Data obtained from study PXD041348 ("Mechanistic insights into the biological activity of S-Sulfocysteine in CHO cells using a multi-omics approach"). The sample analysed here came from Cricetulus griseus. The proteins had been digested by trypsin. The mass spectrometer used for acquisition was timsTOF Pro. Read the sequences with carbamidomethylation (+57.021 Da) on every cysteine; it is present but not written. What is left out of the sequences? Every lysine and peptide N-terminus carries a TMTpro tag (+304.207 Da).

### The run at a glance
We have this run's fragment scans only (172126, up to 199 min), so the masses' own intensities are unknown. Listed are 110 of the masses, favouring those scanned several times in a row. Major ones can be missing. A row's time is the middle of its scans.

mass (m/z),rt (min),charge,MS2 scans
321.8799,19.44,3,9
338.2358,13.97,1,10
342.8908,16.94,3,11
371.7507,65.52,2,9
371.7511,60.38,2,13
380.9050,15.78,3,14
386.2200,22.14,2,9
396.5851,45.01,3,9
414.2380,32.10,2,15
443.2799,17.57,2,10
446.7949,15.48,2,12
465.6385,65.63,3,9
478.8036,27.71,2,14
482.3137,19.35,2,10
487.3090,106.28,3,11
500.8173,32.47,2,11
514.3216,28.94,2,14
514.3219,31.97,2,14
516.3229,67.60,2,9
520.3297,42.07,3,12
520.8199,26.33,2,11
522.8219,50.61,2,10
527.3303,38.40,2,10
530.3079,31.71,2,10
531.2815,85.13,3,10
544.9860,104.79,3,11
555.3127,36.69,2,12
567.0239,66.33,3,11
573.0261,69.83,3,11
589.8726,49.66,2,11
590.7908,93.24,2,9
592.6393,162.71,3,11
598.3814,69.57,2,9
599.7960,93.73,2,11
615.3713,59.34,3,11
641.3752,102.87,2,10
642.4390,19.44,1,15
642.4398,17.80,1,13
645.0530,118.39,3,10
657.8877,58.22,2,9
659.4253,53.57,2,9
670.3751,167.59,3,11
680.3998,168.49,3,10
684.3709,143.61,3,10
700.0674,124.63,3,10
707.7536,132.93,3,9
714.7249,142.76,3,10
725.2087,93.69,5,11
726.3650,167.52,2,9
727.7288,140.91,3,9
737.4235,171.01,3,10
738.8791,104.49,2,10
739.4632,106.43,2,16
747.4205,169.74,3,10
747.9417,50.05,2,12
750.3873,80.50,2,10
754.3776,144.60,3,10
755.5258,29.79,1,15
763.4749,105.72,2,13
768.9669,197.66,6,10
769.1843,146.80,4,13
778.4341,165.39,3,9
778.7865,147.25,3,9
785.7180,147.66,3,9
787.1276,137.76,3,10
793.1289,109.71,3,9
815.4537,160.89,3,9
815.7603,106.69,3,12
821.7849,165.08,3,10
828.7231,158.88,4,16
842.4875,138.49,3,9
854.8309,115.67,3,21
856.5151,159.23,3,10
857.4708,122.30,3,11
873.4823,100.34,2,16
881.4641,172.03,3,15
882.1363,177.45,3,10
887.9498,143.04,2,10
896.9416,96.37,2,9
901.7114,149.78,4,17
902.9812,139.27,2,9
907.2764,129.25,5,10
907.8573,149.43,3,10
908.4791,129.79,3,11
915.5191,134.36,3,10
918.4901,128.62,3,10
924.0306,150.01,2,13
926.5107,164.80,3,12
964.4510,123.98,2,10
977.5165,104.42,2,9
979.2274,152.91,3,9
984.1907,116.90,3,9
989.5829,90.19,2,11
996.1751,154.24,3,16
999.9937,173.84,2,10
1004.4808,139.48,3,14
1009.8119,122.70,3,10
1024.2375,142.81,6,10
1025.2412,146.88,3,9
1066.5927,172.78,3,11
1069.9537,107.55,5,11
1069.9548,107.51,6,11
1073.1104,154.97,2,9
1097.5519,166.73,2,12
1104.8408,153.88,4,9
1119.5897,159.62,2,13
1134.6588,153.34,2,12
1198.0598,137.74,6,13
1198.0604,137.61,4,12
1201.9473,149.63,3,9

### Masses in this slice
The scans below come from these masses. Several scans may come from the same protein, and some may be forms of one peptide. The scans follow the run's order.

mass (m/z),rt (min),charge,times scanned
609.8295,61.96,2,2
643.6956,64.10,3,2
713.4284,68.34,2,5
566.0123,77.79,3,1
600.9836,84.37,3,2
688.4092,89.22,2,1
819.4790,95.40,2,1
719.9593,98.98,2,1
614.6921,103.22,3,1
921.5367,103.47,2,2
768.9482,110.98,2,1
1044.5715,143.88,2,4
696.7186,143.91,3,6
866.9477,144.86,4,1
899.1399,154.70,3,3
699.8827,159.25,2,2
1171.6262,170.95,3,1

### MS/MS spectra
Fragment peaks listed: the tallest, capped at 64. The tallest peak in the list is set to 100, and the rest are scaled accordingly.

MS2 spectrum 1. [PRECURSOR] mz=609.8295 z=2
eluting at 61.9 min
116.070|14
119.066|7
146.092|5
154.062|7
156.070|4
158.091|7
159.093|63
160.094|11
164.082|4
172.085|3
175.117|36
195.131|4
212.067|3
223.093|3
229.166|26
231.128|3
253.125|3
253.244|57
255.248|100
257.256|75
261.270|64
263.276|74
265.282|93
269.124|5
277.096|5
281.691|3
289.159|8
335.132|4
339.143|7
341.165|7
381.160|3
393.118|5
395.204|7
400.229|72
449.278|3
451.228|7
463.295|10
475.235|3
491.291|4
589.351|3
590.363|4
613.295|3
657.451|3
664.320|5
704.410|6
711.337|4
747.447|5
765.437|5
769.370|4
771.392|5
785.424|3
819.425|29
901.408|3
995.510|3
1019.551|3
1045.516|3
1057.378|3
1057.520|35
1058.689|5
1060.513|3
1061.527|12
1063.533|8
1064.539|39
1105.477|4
Assigned peaks:
400.229: y3
159.093: immonium W
175.117: y1
819.425: b4
463.295: a1
158.091: y1-NH3
704.410: b3
590.363: b2
711.337: y6-NH3
491.291: b1
Assignment: WVNDPQR (0.85) or something unlisted (0.15)
Source protein: Golgi phosphoprotein 3-like (Golph3l, G3H2X3)

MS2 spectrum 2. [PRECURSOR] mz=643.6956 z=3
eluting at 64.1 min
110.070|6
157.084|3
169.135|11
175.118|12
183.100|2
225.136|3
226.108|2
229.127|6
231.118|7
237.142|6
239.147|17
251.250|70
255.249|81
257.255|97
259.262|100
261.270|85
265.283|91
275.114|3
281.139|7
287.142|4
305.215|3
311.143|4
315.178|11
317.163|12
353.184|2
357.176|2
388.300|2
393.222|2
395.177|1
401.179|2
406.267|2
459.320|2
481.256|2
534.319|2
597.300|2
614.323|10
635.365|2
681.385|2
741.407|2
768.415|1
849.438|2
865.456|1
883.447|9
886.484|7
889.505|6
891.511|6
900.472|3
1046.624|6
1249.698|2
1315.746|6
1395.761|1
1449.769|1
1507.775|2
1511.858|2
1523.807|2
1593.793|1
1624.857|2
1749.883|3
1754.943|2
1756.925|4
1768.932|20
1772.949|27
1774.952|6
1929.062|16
Assigned peaks:
1929.062: precursor
175.118: y1
614.323: y5
883.447: b5
1315.746: b6
1046.624: y6
305.215: tag ion
1523.807: y10
597.300: y5-NH3
534.319: b2
1754.943: b10
401.179: y3-NH3
1511.858: b8
681.385: b3
1395.761: y9
768.415: b4
Assignment: TQFSDKPVQDR (0.90)
Source protein: Chitinase domain-containing protein 1 (H671_3g9873, A0A061IEN5)

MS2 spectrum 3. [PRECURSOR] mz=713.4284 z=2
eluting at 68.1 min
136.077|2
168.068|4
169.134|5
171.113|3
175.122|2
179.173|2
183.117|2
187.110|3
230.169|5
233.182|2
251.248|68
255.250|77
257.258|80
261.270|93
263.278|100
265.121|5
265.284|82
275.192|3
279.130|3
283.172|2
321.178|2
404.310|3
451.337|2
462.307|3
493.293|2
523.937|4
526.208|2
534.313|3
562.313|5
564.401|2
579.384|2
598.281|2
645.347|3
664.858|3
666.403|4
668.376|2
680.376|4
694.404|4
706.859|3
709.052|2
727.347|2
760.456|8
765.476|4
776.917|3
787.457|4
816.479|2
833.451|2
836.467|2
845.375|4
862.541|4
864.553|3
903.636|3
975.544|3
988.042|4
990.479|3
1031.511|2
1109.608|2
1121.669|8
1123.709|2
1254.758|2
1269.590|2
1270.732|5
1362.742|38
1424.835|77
Assigned peaks:
760.456: b5
666.403: y3
862.541: y5
765.476: y4
975.544: b7
579.384: y2
493.293: b2
Assignment: TSAPVSQK (0.35) or GAEVVTGGK (0.25) or something unlisted (0.40)
The fragments do not clearly separate these candidates.

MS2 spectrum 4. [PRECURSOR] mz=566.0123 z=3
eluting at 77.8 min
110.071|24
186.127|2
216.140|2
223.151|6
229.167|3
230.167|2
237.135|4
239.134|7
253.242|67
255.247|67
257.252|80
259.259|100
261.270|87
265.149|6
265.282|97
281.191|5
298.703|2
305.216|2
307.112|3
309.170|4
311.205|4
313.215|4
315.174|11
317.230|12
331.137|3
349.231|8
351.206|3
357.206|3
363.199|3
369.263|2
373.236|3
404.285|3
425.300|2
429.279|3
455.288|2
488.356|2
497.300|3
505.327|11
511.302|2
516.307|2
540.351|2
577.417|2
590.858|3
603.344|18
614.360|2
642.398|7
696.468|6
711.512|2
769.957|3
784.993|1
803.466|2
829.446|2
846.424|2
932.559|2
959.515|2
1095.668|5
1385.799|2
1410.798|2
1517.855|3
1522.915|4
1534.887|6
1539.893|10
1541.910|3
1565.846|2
Assigned peaks:
603.344: y5
590.858: b5^2+
846.424: y7
516.307: y4
959.515: y8
369.263: b1^2+
Assignment: KLQDSVLER (0.90)
Source protein: Golgi phosphoprotein 3-like (Golph3l, G3H2X3)

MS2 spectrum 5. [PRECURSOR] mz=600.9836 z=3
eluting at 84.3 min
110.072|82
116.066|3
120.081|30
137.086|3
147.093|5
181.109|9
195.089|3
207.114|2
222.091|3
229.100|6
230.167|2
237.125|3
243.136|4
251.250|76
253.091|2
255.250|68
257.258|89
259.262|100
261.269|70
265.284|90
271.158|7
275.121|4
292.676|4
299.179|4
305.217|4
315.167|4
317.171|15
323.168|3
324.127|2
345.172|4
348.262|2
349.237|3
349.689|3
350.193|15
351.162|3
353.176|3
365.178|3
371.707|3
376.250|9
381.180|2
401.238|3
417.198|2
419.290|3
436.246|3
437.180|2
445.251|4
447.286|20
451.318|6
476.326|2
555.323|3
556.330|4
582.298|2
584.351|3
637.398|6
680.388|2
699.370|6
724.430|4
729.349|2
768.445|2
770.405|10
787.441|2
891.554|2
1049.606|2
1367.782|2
Assigned peaks:
110.072: immonium H
120.081: immonium F
447.286: b2
350.193: b4^2+
770.405: b5
376.250: b1
637.398: y2
699.370: b4
451.318: y1
292.676: b3^2+
724.430: y3
584.351: b3
419.290: a2
324.127: AHD internal
Assignment: AAHDAFCSWK (0.99)
Source protein: Succinate-semialdehyde dehydrogenase (Aldh5a1, A0A8C2M040)

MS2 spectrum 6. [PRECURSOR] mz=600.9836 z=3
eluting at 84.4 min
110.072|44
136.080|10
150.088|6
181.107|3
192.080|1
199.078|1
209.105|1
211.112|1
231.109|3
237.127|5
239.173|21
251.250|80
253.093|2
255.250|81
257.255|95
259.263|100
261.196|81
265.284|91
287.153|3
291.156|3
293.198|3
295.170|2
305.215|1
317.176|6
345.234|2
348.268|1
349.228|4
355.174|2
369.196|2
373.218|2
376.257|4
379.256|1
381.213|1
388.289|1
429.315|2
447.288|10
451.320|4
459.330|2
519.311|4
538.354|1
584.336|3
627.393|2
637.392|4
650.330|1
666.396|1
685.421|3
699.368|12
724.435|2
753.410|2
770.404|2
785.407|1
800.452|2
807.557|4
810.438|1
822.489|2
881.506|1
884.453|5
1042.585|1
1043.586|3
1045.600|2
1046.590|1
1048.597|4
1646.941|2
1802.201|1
Same precursor as scan 5 and at about the same time. The peaks in common include that scan's b1, b2, b4, b5, y1, y2 and y3.
Assigned peaks:
110.072: immonium H
699.368: b4
447.288: b2
884.453: y4
376.257: b1
451.320: y1
637.392: y2
584.336: b3
770.404: b5
724.435: y3
Assignment: AAHDAFCSWK (0.90)
Source protein: Succinate-semialdehyde dehydrogenase (Aldh5a1, A0A8C2M040)

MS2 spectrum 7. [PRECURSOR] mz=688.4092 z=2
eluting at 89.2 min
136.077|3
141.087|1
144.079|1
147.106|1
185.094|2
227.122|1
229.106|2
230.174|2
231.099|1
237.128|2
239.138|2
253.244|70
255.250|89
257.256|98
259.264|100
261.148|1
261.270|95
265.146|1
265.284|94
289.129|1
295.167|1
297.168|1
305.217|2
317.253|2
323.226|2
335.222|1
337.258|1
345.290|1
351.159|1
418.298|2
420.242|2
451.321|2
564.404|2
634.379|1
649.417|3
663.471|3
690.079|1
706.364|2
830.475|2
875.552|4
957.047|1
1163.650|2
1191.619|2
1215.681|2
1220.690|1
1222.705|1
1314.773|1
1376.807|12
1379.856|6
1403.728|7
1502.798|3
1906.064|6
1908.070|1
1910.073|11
Assigned peaks: none
Assignment: unknown

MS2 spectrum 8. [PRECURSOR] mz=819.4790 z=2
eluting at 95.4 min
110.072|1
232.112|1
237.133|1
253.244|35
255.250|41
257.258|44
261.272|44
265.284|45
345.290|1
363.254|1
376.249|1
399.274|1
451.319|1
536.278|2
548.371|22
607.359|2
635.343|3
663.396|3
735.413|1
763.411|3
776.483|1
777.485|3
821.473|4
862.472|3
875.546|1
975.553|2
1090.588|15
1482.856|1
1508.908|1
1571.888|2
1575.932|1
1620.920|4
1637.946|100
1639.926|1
Assigned peaks:
1637.946: precursor
548.371: y2
1090.588: b7
763.411: b4
663.396: y3
862.472: b5
635.343: b3
975.553: b6
607.359: a3
536.278: b2
776.483: y4
376.249: b1
451.319: y1
735.413: a4
875.546: y5
Assignment: ACVQVLDPK (0.99)
Source protein: Chitinase domain-containing protein 1 (H671_3g9873, A0A061IEN5)

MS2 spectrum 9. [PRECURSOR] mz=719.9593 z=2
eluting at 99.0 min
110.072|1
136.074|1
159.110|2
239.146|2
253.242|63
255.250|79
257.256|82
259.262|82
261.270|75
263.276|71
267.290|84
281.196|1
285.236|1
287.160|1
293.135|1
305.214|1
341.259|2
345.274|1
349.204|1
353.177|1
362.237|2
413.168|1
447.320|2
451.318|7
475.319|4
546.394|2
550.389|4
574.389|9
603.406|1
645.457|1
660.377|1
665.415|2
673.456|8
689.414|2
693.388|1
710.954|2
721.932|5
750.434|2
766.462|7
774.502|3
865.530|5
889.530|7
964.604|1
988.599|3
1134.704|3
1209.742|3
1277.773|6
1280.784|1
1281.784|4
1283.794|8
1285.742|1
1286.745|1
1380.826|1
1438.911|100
Assigned peaks:
1438.911: precursor
574.389: b3
673.456: b4
889.530: b6
766.462: y4
451.318: y1
865.530: y5
475.319: b2
550.389: y2
988.599: b7
774.502: b5
665.415: y3
710.954: precursor-H2O^2+
362.237: b1
546.394: a3
447.320: a2
964.604: y6
305.214: tag ion
645.457: a4
Assignment: GLVVTDVK (0.90)
Source protein: Chitinase domain-containing protein 1 (H671_3g9873, A0A061IEN5)

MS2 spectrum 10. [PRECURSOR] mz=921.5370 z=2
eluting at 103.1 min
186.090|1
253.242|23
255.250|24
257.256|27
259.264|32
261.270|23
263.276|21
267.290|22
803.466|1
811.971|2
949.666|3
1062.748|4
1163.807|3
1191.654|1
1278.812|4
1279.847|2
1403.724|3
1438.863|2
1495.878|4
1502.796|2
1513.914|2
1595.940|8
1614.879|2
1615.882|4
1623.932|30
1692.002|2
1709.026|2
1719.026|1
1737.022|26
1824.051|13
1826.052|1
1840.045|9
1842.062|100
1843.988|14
Assigned peaks:
1842.062: precursor
1623.932: b9
1737.022: b10
1595.940: a9
1062.748: b4
1495.878: b8
1278.812: b6
1163.807: b5
949.666: b3
1438.863: b7
1709.026: a10
1719.026: b10-H2O
803.466: b9-H2O^2+
Assignment: KIVITDCGQLS (0.99)
Source protein: Peptidyl-prolyl cis-trans isomerase (Ppif, G3HHA7)

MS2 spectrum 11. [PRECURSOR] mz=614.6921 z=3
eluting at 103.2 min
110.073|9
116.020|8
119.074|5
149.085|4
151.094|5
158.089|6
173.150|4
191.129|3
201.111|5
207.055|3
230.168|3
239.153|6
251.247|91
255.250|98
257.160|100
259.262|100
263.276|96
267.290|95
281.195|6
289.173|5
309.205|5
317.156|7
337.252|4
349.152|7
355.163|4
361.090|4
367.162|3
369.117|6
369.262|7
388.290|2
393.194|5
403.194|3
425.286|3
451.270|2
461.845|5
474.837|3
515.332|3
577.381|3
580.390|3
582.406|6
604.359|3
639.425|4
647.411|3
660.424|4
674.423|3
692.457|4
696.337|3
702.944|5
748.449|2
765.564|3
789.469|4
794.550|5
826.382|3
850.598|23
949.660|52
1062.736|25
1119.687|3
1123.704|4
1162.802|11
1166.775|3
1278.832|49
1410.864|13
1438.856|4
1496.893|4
Same neutral mass as scan 10, in a different charge state and at about the same time. The peaks in common include scan 10's b3, b4, b6 and b7.
Assigned peaks:
949.660: b3
1278.832: b6
1062.736: b4
850.598: b2
1410.864: a7
369.262: b1^2+
582.406: b5^2+
1438.856: b7
748.449: b8^2+
Assignment: KIVITDCGQLS (0.99)
Source protein: Peptidyl-prolyl cis-trans isomerase (Ppif, G3HHA7)

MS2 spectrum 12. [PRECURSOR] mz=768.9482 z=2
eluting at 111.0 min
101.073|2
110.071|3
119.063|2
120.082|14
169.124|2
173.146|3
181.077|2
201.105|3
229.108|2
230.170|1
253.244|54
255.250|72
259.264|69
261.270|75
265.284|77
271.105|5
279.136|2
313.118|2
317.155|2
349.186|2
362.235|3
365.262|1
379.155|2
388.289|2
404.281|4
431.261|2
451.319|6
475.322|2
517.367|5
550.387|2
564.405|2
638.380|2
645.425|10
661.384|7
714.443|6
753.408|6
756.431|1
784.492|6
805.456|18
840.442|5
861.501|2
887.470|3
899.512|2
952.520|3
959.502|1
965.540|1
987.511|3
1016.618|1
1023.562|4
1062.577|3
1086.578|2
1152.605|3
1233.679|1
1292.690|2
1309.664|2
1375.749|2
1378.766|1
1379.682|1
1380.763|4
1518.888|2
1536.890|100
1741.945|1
Assigned peaks:
1536.890: precursor
120.082: immonium F
784.492: y4
753.408: b4
451.319: y1
840.442: b5
1062.577: y6
362.235: b1
987.511: b6
475.322: b2
1086.578: b7
899.512: y5
550.387: y2
638.380: b3
Assignment: GIYDSFVK (0.90)
Source protein: Succinate-semialdehyde dehydrogenase (Aldh5a1, A0A8C2M040)

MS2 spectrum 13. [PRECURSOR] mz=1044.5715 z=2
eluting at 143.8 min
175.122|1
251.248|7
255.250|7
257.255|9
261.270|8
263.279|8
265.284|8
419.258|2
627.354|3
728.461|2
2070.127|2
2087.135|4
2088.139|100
Assigned peaks:
2088.139: precursor
627.354: y6
419.258: b1
728.461: b4
175.122: y1
Assignment: NPLVYLDVGADGQPLGR (0.90)
Source protein: Peptidyl-prolyl cis-trans isomerase (Ppif, G3HHA7)

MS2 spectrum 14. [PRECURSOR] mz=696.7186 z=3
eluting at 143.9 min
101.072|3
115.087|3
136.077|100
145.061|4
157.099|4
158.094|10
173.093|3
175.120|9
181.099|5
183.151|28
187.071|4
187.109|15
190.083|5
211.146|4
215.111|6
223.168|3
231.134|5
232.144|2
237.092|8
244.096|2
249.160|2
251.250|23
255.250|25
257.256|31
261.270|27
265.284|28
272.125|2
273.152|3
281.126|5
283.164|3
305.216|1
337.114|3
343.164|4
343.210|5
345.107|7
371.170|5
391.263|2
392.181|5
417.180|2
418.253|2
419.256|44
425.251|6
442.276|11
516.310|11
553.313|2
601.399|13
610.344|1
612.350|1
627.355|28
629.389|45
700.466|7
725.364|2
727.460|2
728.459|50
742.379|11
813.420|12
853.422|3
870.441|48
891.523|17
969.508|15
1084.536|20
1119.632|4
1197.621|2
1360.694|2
Same neutral mass as scan 13, in a different charge state and at about the same time. Recurring here: scan 13's b1, b4, y1 and y6.
Assigned peaks:
136.077: immonium Y
728.459: b4
870.441: y9
629.389: b3
419.256: b1
627.355: y6
1084.536: y11
891.523: b5
969.508: y10
601.399: a3
813.420: y8
742.379: y7
516.310: b2
442.276: y4
158.094: y1-NH3
175.120: y1
700.466: a4
425.251: y4-NH3
215.111: y2-NH3
392.181: YLD internal
1119.632: b7
187.071: AD internal
101.072: immonium Q
853.422: y9-NH3
391.263: a1
1360.694: y13
1197.621: y12
553.313: y5-NH3
272.125: DVG internal
725.364: y7-NH3
305.216: tag ion
Assignment: NPLVYLDVGADGQPLGR (0.99)
Source protein: Peptidyl-prolyl cis-trans isomerase (Ppif, G3HHA7)

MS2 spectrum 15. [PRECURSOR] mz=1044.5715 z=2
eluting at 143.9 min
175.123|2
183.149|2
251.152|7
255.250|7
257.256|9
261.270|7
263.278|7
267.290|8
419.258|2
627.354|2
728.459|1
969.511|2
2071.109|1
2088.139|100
The same precursor as scan 13 and at about the same time. The peaks in common include that scan's b1, b4 and y6.
Assigned peaks:
2088.139: precursor
627.354: y6
419.258: b1
969.511: y10
728.459: b4
Assignment: NPLVYLDVGADGQPLGR (0.90)
Source protein: Peptidyl-prolyl cis-trans isomerase (Ppif, G3HHA7)

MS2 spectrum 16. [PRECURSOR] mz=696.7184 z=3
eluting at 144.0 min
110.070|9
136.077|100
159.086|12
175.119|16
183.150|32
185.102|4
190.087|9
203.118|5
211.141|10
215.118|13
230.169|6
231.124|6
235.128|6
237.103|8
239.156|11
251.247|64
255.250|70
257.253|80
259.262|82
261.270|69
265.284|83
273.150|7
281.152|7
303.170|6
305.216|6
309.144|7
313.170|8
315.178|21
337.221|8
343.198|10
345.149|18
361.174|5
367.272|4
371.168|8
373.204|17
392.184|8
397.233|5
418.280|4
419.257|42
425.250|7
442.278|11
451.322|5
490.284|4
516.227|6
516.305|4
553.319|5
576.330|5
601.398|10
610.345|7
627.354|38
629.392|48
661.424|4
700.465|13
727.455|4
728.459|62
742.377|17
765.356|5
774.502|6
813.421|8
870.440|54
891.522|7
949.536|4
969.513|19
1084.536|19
Same precursor as scan 14 and at about the same time. Shared peaks include scan 14's y1, y4, y6, y7, y8, y9, y10 and y11.
Assigned peaks:
136.077: immonium Y
728.459: b4
870.440: y9
629.392: b3
419.257: b1
627.354: y6
1084.536: y11
969.513: y10
742.377: y7
175.119: y1
700.465: a4
442.278: y4
601.398: a3
813.421: y8
425.250: y4-NH3
891.522: b5
305.216: tag ion
516.305: b2
Assignment: NPLVYLDVGADGQPLGR (0.99)
Source protein: Peptidyl-prolyl cis-trans isomerase (Ppif, G3HHA7)

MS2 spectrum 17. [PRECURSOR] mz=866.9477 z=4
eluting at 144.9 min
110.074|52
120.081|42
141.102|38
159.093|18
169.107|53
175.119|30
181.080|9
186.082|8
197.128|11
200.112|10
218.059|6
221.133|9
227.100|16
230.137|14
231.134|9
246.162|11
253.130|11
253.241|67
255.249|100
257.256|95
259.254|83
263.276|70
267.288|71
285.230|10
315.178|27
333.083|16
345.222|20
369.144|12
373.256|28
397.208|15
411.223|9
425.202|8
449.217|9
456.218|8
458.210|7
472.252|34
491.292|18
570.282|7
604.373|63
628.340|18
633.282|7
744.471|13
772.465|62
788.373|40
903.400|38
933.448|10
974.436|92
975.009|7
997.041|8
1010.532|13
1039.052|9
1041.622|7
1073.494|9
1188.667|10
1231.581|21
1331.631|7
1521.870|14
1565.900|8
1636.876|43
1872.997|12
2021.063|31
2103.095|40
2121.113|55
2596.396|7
Assigned peaks:
974.436: y9
604.373: b2
772.465: b4
2121.113: b18
110.074: immonium H
1636.876: b12
120.081: immonium F
2103.095: b18-H2O
788.373: y7
903.400: y8
472.252: y4
175.119: y1
1231.581: y12
628.340: y6
159.093: immonium W
491.292: b1
333.083: DCG internal
397.208: VPEA internal
1521.870: b11
744.471: a4
1010.532: b17^2+
197.128: PV internal
1188.667: b8
1073.494: y10
449.217: PVHD internal
975.009: b16^2+
218.059: CG internal
Assignment: WLPAPATFPVHDPASGATLGTVADCGVPEAR (0.99)
Source protein: Succinate-semialdehyde dehydrogenase (Aldh5a1, A0A8C2M040)

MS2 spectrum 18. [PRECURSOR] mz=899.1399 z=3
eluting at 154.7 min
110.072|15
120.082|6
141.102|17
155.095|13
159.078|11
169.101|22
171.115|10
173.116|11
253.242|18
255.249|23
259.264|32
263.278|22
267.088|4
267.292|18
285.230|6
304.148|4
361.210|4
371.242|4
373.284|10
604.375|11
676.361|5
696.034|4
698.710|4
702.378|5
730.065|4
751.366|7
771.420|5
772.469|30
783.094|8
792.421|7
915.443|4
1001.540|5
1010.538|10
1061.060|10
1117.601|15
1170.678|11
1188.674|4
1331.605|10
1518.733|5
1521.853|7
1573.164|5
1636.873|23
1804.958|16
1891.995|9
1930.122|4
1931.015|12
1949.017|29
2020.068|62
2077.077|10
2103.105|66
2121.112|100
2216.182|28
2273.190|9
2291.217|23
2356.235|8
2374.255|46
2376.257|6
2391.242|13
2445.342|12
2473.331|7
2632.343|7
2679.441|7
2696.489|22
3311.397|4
Relative to scan 17, the neutral mass is about 769.36 Da lighter. Shared peaks include scan 17's b2, b4, b8, b11, b12, b17^2+ and b18.
Assigned peaks:
2121.112: b18
2103.105: b18-H2O
2020.068: b17
2374.255: b21-H2O
772.469: b4
1949.017: b16
2216.182: b19-H2O
1636.873: b12
2291.217: b20
1804.958: b14
110.072: immonium H
1117.601: b19^2+
1931.015: b16-H2O
1170.678: b8-H2O
604.375: b2
159.078: AS internal
1061.060: b18^2+
1010.538: b17^2+
2273.190: b20-H2O
1891.995: b15
1521.853: b11
2473.331: b22-H2O
120.082: immonium F
676.361: y7
1001.540: b17-H2O^2+
1188.674: b8
304.148: y3
Assignment: WLPAPATFPVHDPASGATLGTVAD (0.99)
Source protein: Succinate-semialdehyde dehydrogenase (Aldh5a1, A0A8C2M040)

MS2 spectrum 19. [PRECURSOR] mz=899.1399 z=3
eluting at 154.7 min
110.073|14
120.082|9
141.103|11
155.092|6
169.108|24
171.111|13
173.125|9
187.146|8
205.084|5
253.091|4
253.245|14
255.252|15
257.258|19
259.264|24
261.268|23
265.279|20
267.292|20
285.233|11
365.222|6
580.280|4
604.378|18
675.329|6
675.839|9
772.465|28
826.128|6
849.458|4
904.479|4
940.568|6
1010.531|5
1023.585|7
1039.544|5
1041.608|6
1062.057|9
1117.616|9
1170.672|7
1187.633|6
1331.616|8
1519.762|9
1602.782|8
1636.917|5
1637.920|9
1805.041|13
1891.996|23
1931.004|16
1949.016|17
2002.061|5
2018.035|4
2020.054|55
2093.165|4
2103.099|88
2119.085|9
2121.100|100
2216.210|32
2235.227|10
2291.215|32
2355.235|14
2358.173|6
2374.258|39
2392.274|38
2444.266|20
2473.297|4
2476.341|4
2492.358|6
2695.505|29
The same precursor as scan 18 and at about the same time. Shared peaks include that scan's b4, b15, b16, b17, b17^2+, b18, b19^2+ and b20.
Assigned peaks:
2121.100: b18
2103.099: b18-H2O
2020.054: b17
2374.258: b21-H2O
2392.274: b21
2291.215: b20
2216.210: b19-H2O
772.465: b4
1891.996: b15
604.378: b2
1949.016: b16
1931.004: b16-H2O
110.073: immonium H
171.111: LG internal
120.082: immonium F
1117.616: b19^2+
1170.672: b8-H2O
1023.585: b7-H2O
940.568: b6
1041.608: b7
1187.633: b21-H2O^2+
1010.531: b17^2+
205.084: y2
2002.061: b17-H2O
253.091: HD internal
2473.297: b22-H2O
Assignment: WLPAPATFPVHDPASGATLGTVAD (0.99)
Source protein: Succinate-semialdehyde dehydrogenase (Aldh5a1, A0A8C2M040)

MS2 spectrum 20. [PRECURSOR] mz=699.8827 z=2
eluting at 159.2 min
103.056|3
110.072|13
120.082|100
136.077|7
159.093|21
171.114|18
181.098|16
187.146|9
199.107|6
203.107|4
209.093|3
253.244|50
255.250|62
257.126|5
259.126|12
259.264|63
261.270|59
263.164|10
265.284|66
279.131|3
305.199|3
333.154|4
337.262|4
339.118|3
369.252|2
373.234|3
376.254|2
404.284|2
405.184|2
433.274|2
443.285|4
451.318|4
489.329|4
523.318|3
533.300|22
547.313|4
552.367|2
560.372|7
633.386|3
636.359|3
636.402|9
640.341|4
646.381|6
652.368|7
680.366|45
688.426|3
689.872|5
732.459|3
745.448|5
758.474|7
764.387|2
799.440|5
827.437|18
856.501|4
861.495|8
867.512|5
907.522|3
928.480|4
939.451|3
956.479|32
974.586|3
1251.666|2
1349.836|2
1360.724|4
Assigned peaks:
120.082: immonium F
680.366: b4
956.479: b6
533.300: b3
827.437: b5
799.440: a5
443.285: y4
928.480: a6
939.451: b6-NH3
Assignment: GGNFFEPTLL (0.45) or something unlisted (0.55)
Source protein: Succinate-semialdehyde dehydrogenase (Aldh5a1, A0A8C2M040), if the peptide is right

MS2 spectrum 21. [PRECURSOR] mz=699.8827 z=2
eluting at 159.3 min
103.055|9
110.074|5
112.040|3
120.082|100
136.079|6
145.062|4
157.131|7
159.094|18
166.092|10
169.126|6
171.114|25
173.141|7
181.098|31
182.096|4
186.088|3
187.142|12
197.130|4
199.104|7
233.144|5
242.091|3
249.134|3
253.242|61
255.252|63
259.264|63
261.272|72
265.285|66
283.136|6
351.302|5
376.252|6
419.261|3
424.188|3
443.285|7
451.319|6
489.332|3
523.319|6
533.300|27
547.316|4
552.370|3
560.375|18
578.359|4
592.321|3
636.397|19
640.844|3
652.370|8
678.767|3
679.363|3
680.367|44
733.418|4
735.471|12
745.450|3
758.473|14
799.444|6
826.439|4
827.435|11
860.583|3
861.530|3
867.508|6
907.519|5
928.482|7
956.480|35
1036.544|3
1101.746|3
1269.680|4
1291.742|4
Assigned peaks:
120.082: immonium F
680.367: b4
956.480: b6
533.300: b3
827.435: b5
652.370: a4
443.285: y4
928.482: a6
799.444: a5
419.261: b2
424.188: FFE internal
Assignment: GGNFFEPTLL (0.95)
Source protein: Succinate-semialdehyde dehydrogenase (Aldh5a1, A0A8C2M040)

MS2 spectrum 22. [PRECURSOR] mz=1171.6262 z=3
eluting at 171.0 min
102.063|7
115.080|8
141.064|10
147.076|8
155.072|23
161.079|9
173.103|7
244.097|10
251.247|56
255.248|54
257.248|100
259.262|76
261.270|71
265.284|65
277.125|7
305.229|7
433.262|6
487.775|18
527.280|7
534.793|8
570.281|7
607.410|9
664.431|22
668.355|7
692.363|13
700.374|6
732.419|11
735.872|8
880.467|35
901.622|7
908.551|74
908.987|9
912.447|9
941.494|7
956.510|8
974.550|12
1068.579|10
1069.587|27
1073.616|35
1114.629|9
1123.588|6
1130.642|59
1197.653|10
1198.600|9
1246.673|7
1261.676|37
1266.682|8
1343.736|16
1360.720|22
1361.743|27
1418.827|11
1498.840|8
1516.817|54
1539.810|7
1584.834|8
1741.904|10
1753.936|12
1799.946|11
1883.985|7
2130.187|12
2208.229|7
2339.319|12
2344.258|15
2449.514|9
Assigned peaks:
908.551: y6
1130.642: b8
1516.817: b12
1261.676: b9
1073.616: b7
1360.720: b10
664.431: y4
1343.736: b10-NH3
692.363: y10^2+
1753.936: y14
974.550: b6
732.419: b4
1741.904: b14-H2O
1068.579: y7
607.410: y3
534.793: y7^2+
735.872: y11^2+
1498.840: b12-H2O
Assignment: VAEQLEVGMVGVNEGLISSVECPFGGVK (0.99)
Source protein: Succinate-semialdehyde dehydrogenase (Aldh5a1, A0A8C2M040)

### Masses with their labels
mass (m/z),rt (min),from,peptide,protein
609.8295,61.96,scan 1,WVNDPQR,Golph3l
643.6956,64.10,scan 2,TQFSDKPVQDR,Chitinase domain-containing protein 1 (A0A061IEN5)
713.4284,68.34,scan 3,TSAPVSQK (only a guess),-
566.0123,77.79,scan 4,KLQDSVLER,Golph3l
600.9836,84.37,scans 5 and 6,AAHDAFCSWK,Aldh5a1
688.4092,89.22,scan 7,unknown,-
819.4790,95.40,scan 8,ACVQVLDPK,Chitinase domain-containing protein 1 (A0A061IEN5)
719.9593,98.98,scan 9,GLVVTDVK,Chitinase domain-containing protein 1 (A0A061IEN5)
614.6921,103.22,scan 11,KIVITDCGQLS,Ppif
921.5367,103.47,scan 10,KIVITDCGQLS,Ppif
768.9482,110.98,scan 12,GIYDSFVK,Aldh5a1
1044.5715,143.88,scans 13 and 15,NPLVYLDVGADGQPLGR,Ppif
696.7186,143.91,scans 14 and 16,NPLVYLDVGADGQPLGR,Ppif
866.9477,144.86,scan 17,WLPAPATFPVHDPASGATLGTVADCGVPEAR,Aldh5a1
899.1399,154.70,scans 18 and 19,WLPAPATFPVHDPASGATLGTVAD,Aldh5a1
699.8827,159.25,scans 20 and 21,GGNFFEPTLL,Aldh5a1
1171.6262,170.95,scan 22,VAEQLEVGMVGVNEGLISSVECPFGGVK,Aldh5a1

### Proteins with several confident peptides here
- Scans 1 and 4: 2 peptides of Golgi phosphoprotein 3-like (Golph3l, G3H2X3). These scans cover residues 202-217 of its 285 residues.
- Scans 2, 8 and 9: 3 peptides of Chitinase domain-containing protein 1 (H671_3g9873, A0A061IEN5). These scans cover residues 55-73 and 297-305 of its 410 residues.
- Scans 5, 6, 12, 17, 18, 19, 21 and 22: 6 peptides of Succinate-semialdehyde dehydrogenase (Aldh5a1, A0A8C2M040). These scans cover residues 58-88, 93-102, 340-347, 405-414 and 470-497 of its 524 residues. Scan 20 may belong here too.
- Scans 10, 11, 13, 14, 15 and 16: 2 peptides of Peptidyl-prolyl cis-trans isomerase (Ppif, G3HHA7). These scans cover residues 44-60 and 196-206 of its 206 residues.